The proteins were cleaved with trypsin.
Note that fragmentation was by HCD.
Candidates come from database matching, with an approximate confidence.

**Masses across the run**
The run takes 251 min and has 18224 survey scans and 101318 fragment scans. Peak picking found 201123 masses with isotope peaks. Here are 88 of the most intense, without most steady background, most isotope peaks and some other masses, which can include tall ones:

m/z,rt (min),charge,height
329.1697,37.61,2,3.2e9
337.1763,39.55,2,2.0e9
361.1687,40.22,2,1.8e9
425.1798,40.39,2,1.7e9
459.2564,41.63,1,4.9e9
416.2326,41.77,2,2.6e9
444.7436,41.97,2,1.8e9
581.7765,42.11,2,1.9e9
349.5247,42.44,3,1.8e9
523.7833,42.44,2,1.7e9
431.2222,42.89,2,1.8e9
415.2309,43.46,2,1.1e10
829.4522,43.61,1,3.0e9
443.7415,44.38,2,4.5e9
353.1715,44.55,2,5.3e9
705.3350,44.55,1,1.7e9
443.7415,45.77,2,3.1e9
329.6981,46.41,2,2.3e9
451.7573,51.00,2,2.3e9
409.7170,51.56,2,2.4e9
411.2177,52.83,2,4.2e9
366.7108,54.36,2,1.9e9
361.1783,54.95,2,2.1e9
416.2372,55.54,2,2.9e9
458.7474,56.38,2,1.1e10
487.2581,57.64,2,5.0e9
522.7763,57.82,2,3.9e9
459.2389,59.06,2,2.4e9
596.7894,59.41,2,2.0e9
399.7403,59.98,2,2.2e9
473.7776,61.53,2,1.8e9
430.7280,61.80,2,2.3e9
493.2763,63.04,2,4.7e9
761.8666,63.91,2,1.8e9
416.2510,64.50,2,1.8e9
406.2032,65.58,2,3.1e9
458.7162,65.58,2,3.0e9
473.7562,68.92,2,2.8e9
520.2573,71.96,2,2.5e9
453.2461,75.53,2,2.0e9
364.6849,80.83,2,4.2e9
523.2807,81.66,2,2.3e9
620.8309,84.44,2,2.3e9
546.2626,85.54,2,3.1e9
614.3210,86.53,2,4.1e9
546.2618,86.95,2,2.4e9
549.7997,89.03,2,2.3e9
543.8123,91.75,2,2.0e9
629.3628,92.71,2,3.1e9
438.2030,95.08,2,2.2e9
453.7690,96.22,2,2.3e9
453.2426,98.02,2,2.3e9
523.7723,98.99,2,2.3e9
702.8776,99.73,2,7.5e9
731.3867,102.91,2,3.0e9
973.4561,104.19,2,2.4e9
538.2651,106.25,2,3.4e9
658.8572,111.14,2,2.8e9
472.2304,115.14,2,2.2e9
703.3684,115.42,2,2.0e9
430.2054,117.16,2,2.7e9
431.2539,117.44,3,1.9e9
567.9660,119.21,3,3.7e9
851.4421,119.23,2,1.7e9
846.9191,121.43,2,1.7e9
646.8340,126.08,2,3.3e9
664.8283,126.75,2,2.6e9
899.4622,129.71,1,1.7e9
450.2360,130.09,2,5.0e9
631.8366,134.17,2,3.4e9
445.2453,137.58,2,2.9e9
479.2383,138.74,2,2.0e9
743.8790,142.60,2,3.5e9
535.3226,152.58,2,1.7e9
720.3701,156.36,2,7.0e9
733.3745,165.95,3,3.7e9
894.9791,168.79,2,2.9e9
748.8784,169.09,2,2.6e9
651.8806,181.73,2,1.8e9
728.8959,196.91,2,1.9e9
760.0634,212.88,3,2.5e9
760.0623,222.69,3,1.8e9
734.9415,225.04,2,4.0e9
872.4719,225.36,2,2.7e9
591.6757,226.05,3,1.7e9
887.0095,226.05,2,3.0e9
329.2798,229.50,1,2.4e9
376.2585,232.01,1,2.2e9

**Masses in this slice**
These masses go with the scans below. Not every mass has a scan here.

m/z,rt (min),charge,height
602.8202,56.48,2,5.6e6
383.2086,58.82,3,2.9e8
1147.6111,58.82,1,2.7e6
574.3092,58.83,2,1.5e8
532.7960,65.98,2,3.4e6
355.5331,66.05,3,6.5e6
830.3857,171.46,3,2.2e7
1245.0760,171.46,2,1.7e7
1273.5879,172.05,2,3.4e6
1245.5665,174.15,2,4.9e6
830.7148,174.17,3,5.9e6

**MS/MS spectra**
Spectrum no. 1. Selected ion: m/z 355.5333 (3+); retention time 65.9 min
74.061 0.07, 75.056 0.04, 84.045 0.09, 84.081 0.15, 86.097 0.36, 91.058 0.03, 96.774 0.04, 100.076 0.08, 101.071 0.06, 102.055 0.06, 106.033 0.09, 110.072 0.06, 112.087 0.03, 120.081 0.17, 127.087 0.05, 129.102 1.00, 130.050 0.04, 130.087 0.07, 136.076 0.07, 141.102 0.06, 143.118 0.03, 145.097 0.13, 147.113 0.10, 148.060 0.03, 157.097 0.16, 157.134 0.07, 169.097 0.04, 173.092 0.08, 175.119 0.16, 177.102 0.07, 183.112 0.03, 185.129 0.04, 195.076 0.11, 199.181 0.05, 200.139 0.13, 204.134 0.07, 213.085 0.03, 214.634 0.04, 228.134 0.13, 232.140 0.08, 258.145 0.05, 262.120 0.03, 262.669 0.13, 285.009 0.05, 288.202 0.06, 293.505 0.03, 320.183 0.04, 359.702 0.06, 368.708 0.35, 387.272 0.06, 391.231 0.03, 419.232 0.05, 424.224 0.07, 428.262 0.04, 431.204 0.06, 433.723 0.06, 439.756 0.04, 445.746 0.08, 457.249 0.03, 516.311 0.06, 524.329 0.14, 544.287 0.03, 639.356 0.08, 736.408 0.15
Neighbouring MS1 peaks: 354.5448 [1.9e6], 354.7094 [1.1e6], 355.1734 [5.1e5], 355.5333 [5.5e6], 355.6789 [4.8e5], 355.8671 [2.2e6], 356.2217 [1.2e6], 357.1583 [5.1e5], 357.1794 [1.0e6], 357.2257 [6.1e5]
Hits:
1) GVATPDHVIR, 99%
Annotated peaks: 74.061 = Imm-T, 86.097 = Imm-L/I, 110.072 = Imm-H, 112.087 = Imm-R-NH3, 129.102 = a2, 145.097 = internal AT-CO, 157.097 = b2, 173.092 = internal AT, 175.119 = y1, 200.139 = a3, 213.085 = internal PD, 228.134 = b3, 262.669 = y4++, 288.202 = y2, 320.183 = y5++, 359.702 = y6-H2O++, 368.708 = y6++, 387.272 = y3, 419.232 = y7++, 445.746 = b9++, 524.329 = y4, 639.356 = y5, 736.408 = y6

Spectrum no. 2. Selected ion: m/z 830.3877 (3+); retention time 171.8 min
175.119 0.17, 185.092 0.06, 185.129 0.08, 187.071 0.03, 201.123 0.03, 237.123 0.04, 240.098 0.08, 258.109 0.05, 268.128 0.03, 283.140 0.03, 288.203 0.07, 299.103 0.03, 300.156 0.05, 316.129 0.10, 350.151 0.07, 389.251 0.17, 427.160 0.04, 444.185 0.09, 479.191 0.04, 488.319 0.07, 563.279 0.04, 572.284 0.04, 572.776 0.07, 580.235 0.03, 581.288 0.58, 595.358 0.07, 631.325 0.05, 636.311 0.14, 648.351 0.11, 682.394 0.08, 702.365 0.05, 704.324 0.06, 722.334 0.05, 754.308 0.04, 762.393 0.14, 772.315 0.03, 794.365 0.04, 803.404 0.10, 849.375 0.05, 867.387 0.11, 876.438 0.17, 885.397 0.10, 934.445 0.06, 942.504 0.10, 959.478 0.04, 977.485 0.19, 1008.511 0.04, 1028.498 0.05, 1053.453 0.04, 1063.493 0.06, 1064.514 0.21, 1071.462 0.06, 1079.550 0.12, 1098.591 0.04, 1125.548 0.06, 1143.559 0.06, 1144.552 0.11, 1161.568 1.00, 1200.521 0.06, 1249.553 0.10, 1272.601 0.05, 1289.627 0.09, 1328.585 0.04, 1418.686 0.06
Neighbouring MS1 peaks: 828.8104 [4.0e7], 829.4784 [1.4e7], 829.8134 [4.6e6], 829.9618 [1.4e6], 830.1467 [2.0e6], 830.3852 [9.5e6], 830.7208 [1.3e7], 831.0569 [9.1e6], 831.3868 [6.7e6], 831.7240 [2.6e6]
Hits:
1) LADSSFTYWEQPSTNNC[+57.0215]VTIR, 99%
Annotated peaks: 175.119 = y1, 185.092 = internal PS, 185.129 = b2, 187.071 = internal AD, 201.123 = internal VT, 240.098 = internal EQ-H2O, 258.109 = internal EQ, 288.203 = y2, 300.156 = b3, 316.129 = internal WE, 350.151 = internal YW, 389.251 = y3, 444.185 = internal WEQ, 479.191 = internal YWE, 488.319 = y4, 572.284 = y10-H2O++, 572.776 = y10-NH3++, 581.288 = y10++, 631.325 = y5-NH3, 636.311 = y11-H2O++, 648.351 = y5, 704.324 = b7-H2O, 722.334 = b7, 762.393 = y6, 794.365 = y13-NH3++, 867.387 = b8-H2O, 876.438 = y7, 885.397 = b8, 959.478 = y8-H2O, 977.485 = y8, 1064.514 = y9, 1143.559 = y10-H2O, 1144.552 = y10-NH3, 1161.568 = y10, 1200.521 = b10, 1272.601 = y11-NH3, 1289.627 = y11, 1328.585 = b11

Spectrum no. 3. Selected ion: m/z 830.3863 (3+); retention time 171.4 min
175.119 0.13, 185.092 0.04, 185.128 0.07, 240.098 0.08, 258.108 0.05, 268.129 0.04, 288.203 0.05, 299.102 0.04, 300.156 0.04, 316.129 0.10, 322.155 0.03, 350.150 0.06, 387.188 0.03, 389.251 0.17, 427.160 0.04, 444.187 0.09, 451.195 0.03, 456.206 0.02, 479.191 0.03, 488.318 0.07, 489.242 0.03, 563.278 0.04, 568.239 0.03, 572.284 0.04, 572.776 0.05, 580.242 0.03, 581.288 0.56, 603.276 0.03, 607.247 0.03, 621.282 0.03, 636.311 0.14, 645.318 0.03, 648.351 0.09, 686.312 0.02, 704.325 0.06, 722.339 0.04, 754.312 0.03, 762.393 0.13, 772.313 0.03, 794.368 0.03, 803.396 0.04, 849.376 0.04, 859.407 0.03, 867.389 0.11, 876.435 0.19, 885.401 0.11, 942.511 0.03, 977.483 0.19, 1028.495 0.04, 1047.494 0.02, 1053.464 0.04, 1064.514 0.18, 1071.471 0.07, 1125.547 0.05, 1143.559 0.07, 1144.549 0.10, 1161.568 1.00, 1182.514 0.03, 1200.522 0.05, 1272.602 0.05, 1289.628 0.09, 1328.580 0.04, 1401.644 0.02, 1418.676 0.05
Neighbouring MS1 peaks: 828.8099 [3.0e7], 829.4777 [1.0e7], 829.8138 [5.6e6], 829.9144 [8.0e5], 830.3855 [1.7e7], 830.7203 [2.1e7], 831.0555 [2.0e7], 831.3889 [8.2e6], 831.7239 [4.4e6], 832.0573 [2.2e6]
Same precursor as scan 2 and at about the same time. Recurring here: that scan's y5, y6, y7, y8, y9, y10, y10++ and y11.
Hits:
1) LADSSFTYWEQPSTNNC[+57.0215]VTIR, 99%
Annotated peaks: 175.119 = y1, 185.092 = internal PS, 185.128 = b2, 240.098 = internal EQ-H2O, 258.108 = internal EQ, 288.203 = y2, 300.156 = b3, 316.129 = internal WE, 322.155 = internal YW-CO, 350.150 = internal YW, 387.188 = b4, 389.251 = y3, 444.187 = internal WEQ, 451.195 = internal TYW, 456.206 = b5-H2O, 479.191 = internal YWE, 488.318 = y4, 489.242 = y8++, 572.284 = y10-H2O++, 572.776 = y10-NH3++, 580.242 = internal TYWE, 581.288 = y10++, 603.276 = b6-H2O, 607.247 = internal YWEQ, 621.282 = b6, 636.311 = y11-H2O++, 645.318 = y11++, 648.351 = y5, 704.325 = b7-H2O, 722.339 = b7, 762.393 = y6, 794.368 = y13-NH3++, 859.407 = y7-NH3, 867.389 = b8-H2O, 876.435 = y7, 885.401 = b8, 977.483 = y8, 1047.494 = y9-NH3, 1053.464 = b9-H2O, 1064.514 = y9, 1071.471 = b9, 1143.559 = y10-H2O, 1144.549 = y10-NH3, 1161.568 = y10, 1182.514 = b10-H2O, 1200.522 = b10, 1272.602 = y11-NH3, 1289.628 = y11, 1328.580 = b11, 1401.644 = y12-NH3, 1418.676 = y12

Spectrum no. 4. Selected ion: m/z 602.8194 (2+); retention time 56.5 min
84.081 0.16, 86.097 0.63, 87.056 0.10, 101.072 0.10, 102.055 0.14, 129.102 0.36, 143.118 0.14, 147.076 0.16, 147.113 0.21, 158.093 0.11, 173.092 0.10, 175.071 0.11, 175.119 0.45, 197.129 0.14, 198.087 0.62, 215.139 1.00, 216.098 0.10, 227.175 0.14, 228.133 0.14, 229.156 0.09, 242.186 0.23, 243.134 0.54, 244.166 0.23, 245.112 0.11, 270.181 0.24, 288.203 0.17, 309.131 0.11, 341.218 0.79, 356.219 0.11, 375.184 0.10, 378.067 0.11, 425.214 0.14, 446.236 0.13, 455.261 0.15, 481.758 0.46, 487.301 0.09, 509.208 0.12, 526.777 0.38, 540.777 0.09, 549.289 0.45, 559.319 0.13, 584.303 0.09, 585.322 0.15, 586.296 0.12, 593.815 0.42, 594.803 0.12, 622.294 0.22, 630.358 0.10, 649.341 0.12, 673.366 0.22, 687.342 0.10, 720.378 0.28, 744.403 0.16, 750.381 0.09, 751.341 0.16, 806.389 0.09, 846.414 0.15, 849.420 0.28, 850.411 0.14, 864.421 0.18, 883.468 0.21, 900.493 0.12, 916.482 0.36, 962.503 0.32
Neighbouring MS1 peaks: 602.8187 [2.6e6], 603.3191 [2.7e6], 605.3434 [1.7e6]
Hits:
1) EILEAH[+57.0215]NPPK, 90%
Annotated peaks: 84.081 = Imm-K-NH3, 86.097 = Imm-L/I, 87.056 = Imm-N, 102.055 = a1, 129.102 = y1-H2O, 147.113 = y1, 215.139 = a2, 227.175 = internal IL, 243.134 = b2, 244.166 = y2, 309.131 = internal H[+57.0215]N, 341.218 = y3, 356.219 = b3, 425.214 = y7++, 455.261 = y4, 481.758 = y8++, 509.208 = internal EAH[+57.0215]N, 593.815 = p-H2O++, 649.341 = y5, 720.378 = y6, 750.381 = b6, 846.414 = b7-H2O, 849.420 = y7, 864.421 = b7, 962.503 = y8

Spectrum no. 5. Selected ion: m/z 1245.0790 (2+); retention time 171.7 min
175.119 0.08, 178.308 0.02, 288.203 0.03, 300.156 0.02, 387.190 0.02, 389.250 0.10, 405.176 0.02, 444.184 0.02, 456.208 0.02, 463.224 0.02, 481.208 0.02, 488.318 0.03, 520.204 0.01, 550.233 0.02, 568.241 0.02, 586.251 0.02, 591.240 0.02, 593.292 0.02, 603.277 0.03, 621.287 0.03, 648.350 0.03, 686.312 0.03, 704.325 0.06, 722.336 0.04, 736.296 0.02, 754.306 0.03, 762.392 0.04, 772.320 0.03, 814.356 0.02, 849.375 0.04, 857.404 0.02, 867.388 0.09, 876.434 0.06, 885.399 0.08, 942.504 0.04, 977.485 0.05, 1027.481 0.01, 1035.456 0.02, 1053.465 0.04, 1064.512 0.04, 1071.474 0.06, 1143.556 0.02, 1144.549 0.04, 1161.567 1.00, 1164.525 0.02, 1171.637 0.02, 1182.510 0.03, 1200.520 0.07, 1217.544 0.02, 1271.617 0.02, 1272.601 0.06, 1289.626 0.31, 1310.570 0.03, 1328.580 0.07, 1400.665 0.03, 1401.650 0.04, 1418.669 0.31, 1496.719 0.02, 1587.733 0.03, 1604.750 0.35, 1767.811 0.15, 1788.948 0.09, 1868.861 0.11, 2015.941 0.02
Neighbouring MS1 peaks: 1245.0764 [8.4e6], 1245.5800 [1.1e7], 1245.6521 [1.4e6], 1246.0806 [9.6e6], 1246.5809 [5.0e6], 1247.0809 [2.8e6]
The same neutral mass as scan 2, at another charge and at about the same time. Recurring here: scan 2's y4, y5, y6, y7, y8, y9, y10 and y11.
Hits:
1) LADSSFTYWEQPSTNNC[+57.0215]VTIR, 99%
Annotated peaks: 175.119 = y1, 288.203 = y2, 300.156 = b3, 387.190 = b4, 389.250 = y3, 444.184 = internal WEQ, 456.208 = b5-H2O, 488.318 = y4, 593.292 = a6, 603.277 = b6-H2O, 621.287 = b6, 648.350 = y5, 704.325 = b7-H2O, 722.336 = b7, 762.392 = y6, 857.404 = a8, 867.388 = b8-H2O, 876.434 = y7, 885.399 = b8, 977.485 = y8, 1053.465 = b9-H2O, 1064.512 = y9, 1071.474 = b9, 1143.556 = y10-H2O, 1144.549 = y10-NH3, 1161.567 = y10, 1182.510 = b10-H2O, 1200.520 = b10, 1271.617 = y11-H2O, 1272.601 = y11-NH3, 1289.626 = y11, 1310.570 = b11-H2O, 1328.580 = b11, 1400.665 = y12-H2O, 1401.650 = y12-NH3, 1418.669 = y12, 1587.733 = y13-NH3, 1604.750 = y13, 1767.811 = y14, 1868.861 = y15, 2015.941 = y16

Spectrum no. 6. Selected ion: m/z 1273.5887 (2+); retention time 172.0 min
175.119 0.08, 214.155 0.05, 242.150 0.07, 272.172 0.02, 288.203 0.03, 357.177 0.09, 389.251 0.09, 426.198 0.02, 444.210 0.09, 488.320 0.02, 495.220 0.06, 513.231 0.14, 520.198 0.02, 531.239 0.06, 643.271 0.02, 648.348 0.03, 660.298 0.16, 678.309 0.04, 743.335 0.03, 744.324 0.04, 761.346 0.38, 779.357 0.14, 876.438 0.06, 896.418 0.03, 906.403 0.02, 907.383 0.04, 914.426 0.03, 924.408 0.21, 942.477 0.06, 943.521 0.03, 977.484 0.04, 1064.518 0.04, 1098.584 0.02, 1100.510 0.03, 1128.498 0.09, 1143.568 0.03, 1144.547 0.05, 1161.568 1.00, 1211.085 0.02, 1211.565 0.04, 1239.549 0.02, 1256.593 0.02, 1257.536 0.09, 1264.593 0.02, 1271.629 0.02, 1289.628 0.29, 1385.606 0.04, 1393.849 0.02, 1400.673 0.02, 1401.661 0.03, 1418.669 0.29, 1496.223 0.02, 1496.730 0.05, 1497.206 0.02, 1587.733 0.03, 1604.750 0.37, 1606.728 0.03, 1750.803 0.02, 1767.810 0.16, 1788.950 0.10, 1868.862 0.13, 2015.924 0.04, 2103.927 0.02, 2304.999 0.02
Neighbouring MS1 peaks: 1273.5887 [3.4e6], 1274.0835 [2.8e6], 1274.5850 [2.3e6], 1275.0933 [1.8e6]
Relative to scan 5, the neutral mass is about 57.02 Da heavier. Recurring here: that scan's y9, y10, y11, y12, y13, y14, y15 and y16. Shifted by that mass: scan 5's b3 to 357.177, b4 to 444.210, b6 to 678.309, b7 to 779.357, b9 to 1128.498.
Hits:
1) [+57.0215]-LADSSFTYWEQPSTNNC[+57.0215]VTIR, 70%
Annotated peaks: 175.119 = y1, 214.155 = a2, 242.150 = b2, 288.203 = y2, 357.177 = b3, 389.251 = y3, 426.198 = b4-H2O, 444.210 = b4, 488.320 = y4, 513.231 = b5-H2O, 531.239 = b5, 648.348 = y5, 660.298 = b6-H2O, 678.309 = b6, 761.346 = b7-H2O, 779.357 = b7, 876.438 = y7, 924.408 = b8-H2O, 977.484 = y8, 1064.518 = y9, 1100.510 = a9, 1128.498 = b9, 1143.568 = y10-H2O, 1144.547 = y10-NH3, 1161.568 = y10, 1257.536 = b10, 1289.628 = y11, 1385.606 = b11, 1418.669 = y12, 1587.733 = y13-NH3, 1604.750 = y13, 1767.810 = y14, 1868.862 = y15, 2015.924 = y16

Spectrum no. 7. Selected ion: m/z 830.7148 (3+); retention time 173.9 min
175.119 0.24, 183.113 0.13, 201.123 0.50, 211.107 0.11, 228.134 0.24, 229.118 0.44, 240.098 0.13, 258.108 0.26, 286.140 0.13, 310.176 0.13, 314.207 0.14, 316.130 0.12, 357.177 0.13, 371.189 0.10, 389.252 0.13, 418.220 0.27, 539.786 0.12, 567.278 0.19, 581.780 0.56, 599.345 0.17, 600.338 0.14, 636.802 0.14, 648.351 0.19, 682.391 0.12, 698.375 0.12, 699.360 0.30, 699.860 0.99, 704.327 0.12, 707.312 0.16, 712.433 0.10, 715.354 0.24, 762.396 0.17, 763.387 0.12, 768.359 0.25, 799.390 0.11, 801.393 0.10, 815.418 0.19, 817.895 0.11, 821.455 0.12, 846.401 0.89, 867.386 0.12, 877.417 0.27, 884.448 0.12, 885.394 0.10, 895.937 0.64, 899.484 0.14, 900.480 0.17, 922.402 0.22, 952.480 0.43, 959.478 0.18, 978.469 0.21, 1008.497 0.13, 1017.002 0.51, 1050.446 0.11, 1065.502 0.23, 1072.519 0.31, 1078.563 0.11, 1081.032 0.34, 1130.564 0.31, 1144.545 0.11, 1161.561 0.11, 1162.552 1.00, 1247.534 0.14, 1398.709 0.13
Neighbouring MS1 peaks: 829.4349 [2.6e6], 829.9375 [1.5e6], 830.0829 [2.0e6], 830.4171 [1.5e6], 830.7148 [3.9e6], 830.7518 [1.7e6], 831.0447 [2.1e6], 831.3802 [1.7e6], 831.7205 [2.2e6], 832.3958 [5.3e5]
Against scan 5, the neutral mass is about 0.98 Da heavier. Shared peaks include that scan's b8, y1, y3, y5 and y6. Shifted by that mass: scan 5's y7 to 877.417, y8 to 978.469, y9 to 1065.502, y10 to 1162.552.
Hits:
1) LADSSFTYWEQPSTN[+0.9840]NC[+57.0215]VTIR, 60%
2) LADSSFTYWEQPSTNN[+0.9840]C[+57.0215]VTIR, 30%
The fragments leave the site open.
Annotated peaks (top candidate): 175.119 = y1, 286.140 = internal PST, 314.207 = internal VTI, 389.252 = y3, 581.780 = y10++, 636.802 = y11-H2O++, 648.351 = y5, 704.327 = b7-H2O, 762.396 = y6, 867.386 = b8-H2O, 877.417 = y7, 885.394 = b8, 978.469 = y8, 1065.502 = y9, 1144.545 = y10-H2O, 1162.552 = y10

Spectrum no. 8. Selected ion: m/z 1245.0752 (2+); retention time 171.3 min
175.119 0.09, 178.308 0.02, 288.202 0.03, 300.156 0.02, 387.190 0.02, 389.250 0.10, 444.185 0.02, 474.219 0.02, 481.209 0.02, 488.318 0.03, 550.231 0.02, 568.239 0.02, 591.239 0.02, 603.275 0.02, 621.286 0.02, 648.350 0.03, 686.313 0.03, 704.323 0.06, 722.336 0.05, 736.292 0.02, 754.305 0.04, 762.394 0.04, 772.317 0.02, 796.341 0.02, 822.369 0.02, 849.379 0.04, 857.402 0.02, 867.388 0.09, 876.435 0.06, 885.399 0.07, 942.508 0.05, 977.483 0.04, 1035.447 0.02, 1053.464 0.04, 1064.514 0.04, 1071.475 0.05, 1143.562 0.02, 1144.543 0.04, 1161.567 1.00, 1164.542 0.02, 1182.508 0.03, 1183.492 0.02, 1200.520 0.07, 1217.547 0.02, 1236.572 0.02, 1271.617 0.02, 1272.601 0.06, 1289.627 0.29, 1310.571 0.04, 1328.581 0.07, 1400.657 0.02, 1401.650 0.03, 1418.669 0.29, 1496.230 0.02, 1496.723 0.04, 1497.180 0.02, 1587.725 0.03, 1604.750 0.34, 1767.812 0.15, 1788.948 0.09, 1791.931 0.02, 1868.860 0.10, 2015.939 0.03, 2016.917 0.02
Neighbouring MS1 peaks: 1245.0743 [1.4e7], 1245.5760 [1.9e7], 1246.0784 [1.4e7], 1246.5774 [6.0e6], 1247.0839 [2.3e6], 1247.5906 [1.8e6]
The same neutral mass as scan 3, in a different charge state and at about the same time. Shared peaks include scan 3's y5, y6, y7, y8, y9, y10, y11 and y12.
Hits:
1) LADSSFTYWEQPSTNNC[+57.0215]VTIR, 99%
Annotated peaks: 175.119 = y1, 288.202 = y2, 300.156 = b3, 387.190 = b4, 389.250 = y3, 444.185 = internal WEQ, 474.219 = b5, 488.318 = y4, 603.275 = b6-H2O, 621.286 = b6, 648.350 = y5, 704.323 = b7-H2O, 722.336 = b7, 762.394 = y6, 857.402 = a8, 867.388 = b8-H2O, 876.435 = y7, 885.399 = b8, 977.483 = y8, 1053.464 = b9-H2O, 1064.514 = y9, 1071.475 = b9, 1143.562 = y10-H2O, 1144.543 = y10-NH3, 1161.567 = y10, 1182.508 = b10-H2O, 1200.520 = b10, 1236.572 = p-NH3++, 1271.617 = y11-H2O, 1272.601 = y11-NH3, 1289.627 = y11, 1310.571 = b11-H2O, 1328.581 = b11, 1400.657 = y12-H2O, 1401.650 = y12-NH3, 1418.669 = y12, 1587.725 = y13-NH3, 1604.750 = y13, 1767.812 = y14, 1868.860 = y15, 2015.939 = y16

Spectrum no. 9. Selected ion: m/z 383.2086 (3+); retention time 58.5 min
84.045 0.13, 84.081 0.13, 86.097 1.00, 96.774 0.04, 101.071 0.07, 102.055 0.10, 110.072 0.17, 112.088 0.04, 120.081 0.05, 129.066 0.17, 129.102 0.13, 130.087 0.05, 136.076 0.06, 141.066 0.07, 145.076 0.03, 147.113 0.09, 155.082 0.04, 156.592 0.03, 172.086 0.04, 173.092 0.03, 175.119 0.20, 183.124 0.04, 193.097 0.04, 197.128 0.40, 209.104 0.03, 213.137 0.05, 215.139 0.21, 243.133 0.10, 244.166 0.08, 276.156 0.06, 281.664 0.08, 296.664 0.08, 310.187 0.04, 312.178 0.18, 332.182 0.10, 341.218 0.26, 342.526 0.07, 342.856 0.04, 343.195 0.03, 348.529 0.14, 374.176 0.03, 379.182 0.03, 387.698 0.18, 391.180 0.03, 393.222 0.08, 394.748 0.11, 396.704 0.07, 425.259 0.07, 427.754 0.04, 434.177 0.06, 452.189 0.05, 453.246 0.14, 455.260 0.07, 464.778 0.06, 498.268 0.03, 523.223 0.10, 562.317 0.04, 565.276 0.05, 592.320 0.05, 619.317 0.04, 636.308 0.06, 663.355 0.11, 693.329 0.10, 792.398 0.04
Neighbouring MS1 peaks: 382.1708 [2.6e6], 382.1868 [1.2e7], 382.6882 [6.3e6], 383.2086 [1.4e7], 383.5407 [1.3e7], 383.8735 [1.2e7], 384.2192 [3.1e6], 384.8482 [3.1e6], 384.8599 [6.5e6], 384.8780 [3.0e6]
Against scan 4, this peptide measures about 57.02 Da lighter. The peaks in common include scan 4's b2, y1, y2, y3 and y4. Moved by the same mass, divided by the ion's charge: scan 4's y5 to 592.320, y6 to 663.355, y7 to 792.398, y7++ to 396.704, y8++ to 453.246.
Hits:
1) EILEAHNPPK, 99%
Annotated peaks: 84.045 = Imm-E-H2O, 84.081 = Imm-K-NH3, 86.097 = Imm-L/I, 102.055 = a1, 110.072 = Imm-H, 129.102 = y1-H2O, 130.087 = y1-NH3, 147.113 = y1, 209.104 = internal AH, 215.139 = a2, 243.133 = b2, 244.166 = y2, 296.664 = y5++, 332.182 = y6++, 341.218 = y3, 387.698 = y7-H2O++, 396.704 = y7++, 452.189 = internal EAHN, 453.246 = y8++, 455.260 = y4, 592.320 = y5, 663.355 = y6, 792.398 = y7

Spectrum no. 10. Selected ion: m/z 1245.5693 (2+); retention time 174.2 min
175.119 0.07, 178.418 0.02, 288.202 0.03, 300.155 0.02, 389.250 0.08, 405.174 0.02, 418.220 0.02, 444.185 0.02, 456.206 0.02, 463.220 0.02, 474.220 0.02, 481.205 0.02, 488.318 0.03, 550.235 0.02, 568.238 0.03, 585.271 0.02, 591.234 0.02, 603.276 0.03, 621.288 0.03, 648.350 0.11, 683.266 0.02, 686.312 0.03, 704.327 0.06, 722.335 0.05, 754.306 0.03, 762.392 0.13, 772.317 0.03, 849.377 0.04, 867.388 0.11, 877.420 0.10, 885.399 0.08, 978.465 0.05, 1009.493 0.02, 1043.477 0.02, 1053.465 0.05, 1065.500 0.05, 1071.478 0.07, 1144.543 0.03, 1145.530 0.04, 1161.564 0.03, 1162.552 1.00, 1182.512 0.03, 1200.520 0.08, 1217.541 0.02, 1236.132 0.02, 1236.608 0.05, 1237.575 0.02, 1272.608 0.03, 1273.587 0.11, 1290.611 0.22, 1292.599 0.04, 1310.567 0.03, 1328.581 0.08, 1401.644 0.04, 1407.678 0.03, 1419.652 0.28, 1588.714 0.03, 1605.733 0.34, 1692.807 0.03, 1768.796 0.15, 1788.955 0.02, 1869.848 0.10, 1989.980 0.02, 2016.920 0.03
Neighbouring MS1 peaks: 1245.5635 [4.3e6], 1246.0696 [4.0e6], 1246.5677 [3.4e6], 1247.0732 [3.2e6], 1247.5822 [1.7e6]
Relative to scan 5, the neutral mass is about 0.98 Da heavier. Shared peaks include scan 5's b10, b11, y1, y2, y3, y4, y5 and y6. Moved by the same mass: scan 5's y7 to 877.420, y8 to 978.465, y9 to 1065.500, y10 to 1162.552, y11 to 1290.611.
Hits:
1) LADSSFTYWEQPSTN[+0.9840]NC[+57.0215]VTIR, 98%
Annotated peaks: 175.119 = y1, 288.202 = y2, 300.155 = b3, 389.250 = y3, 444.185 = internal WEQ, 456.206 = b5-H2O, 474.220 = b5, 488.318 = y4, 603.276 = b6-H2O, 621.288 = b6, 648.350 = y5, 704.327 = b7-H2O, 722.335 = b7, 762.392 = y6, 867.388 = b8-H2O, 877.420 = y7, 885.399 = b8, 978.465 = y8, 1043.477 = y17-H2O++, 1053.465 = b9-H2O, 1065.500 = y9, 1071.478 = b9, 1144.543 = y10-H2O, 1145.530 = y10-NH3, 1162.552 = y10, 1182.512 = b10-H2O, 1200.520 = b10, 1272.608 = y11-H2O, 1273.587 = y11-NH3, 1290.611 = y11, 1310.567 = b11-H2O, 1328.581 = b11, 1401.644 = y12-H2O, 1419.652 = y12, 1588.714 = y13-NH3, 1605.733 = y13, 1768.796 = y14, 1869.848 = y15, 2016.920 = y16

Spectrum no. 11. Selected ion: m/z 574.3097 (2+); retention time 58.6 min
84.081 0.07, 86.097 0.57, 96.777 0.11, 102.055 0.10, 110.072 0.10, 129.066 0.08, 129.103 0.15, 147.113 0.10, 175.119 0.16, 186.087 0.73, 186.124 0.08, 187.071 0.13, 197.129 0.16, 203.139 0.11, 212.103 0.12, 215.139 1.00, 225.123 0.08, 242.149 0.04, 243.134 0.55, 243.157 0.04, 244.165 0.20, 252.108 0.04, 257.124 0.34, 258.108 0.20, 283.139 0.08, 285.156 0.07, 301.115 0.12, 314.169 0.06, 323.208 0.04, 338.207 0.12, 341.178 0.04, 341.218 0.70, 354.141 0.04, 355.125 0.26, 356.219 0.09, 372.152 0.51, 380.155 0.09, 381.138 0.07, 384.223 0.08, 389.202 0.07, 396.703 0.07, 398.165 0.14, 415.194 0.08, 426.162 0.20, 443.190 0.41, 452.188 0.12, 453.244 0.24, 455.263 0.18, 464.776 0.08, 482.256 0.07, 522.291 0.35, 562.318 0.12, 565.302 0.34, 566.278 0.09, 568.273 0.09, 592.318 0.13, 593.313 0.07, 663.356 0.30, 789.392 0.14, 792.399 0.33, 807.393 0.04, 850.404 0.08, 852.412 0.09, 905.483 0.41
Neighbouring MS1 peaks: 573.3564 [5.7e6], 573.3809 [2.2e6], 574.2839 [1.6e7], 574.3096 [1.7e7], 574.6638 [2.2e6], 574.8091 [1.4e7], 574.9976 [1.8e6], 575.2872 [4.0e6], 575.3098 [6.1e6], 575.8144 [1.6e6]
Same neutral mass as scan 9, in a different charge state and at about the same time. The peaks in common include scan 9's y2, y3, y4, y5, y6, y7, y7++ and y8++.
Hits:
1) EILEAHNPPK, 99%
Annotated peaks: 84.081 = Imm-K-NH3, 86.097 = Imm-L/I, 102.055 = a1, 110.072 = Imm-H, 129.103 = y1-H2O, 147.113 = y1, 212.103 = internal NP, 215.139 = a2, 225.123 = b2-H2O, 243.134 = b2, 244.165 = y2, 252.108 = internal HN, 314.169 = internal LEA, 323.208 = y3-H2O, 338.207 = b3-H2O, 341.218 = y3, 356.219 = b3, 396.703 = y7++, 452.188 = internal EAHN, 453.244 = y8++, 455.263 = y4, 565.302 = p-H2O++, 592.318 = y5, 663.356 = y6, 789.392 = b7-H2O, 792.399 = y7, 807.393 = b7, 905.483 = y8

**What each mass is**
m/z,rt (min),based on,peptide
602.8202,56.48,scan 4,EILEAH[+57.0215]NPPK
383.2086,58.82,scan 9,EILEAHNPPK
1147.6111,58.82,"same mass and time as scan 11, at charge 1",EILEAHNPPK
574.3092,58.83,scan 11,EILEAHNPPK
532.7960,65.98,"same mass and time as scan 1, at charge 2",GVATPDHVIR
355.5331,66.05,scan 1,GVATPDHVIR
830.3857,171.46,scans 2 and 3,LADSSFTYWEQPSTNNC[+57.0215]VTIR
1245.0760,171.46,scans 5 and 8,LADSSFTYWEQPSTNNC[+57.0215]VTIR
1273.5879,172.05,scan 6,[+57.0215]-LADSSFTYWEQPSTNNC[+57.0215]VTIR (uncertain)
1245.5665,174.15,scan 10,LADSSFTYWEQPSTN[+0.9840]NC[+57.0215]VTIR
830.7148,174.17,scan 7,LADSSFTYWEQPSTN[+0.9840]NC[+57.0215]VTIR (site uncertain)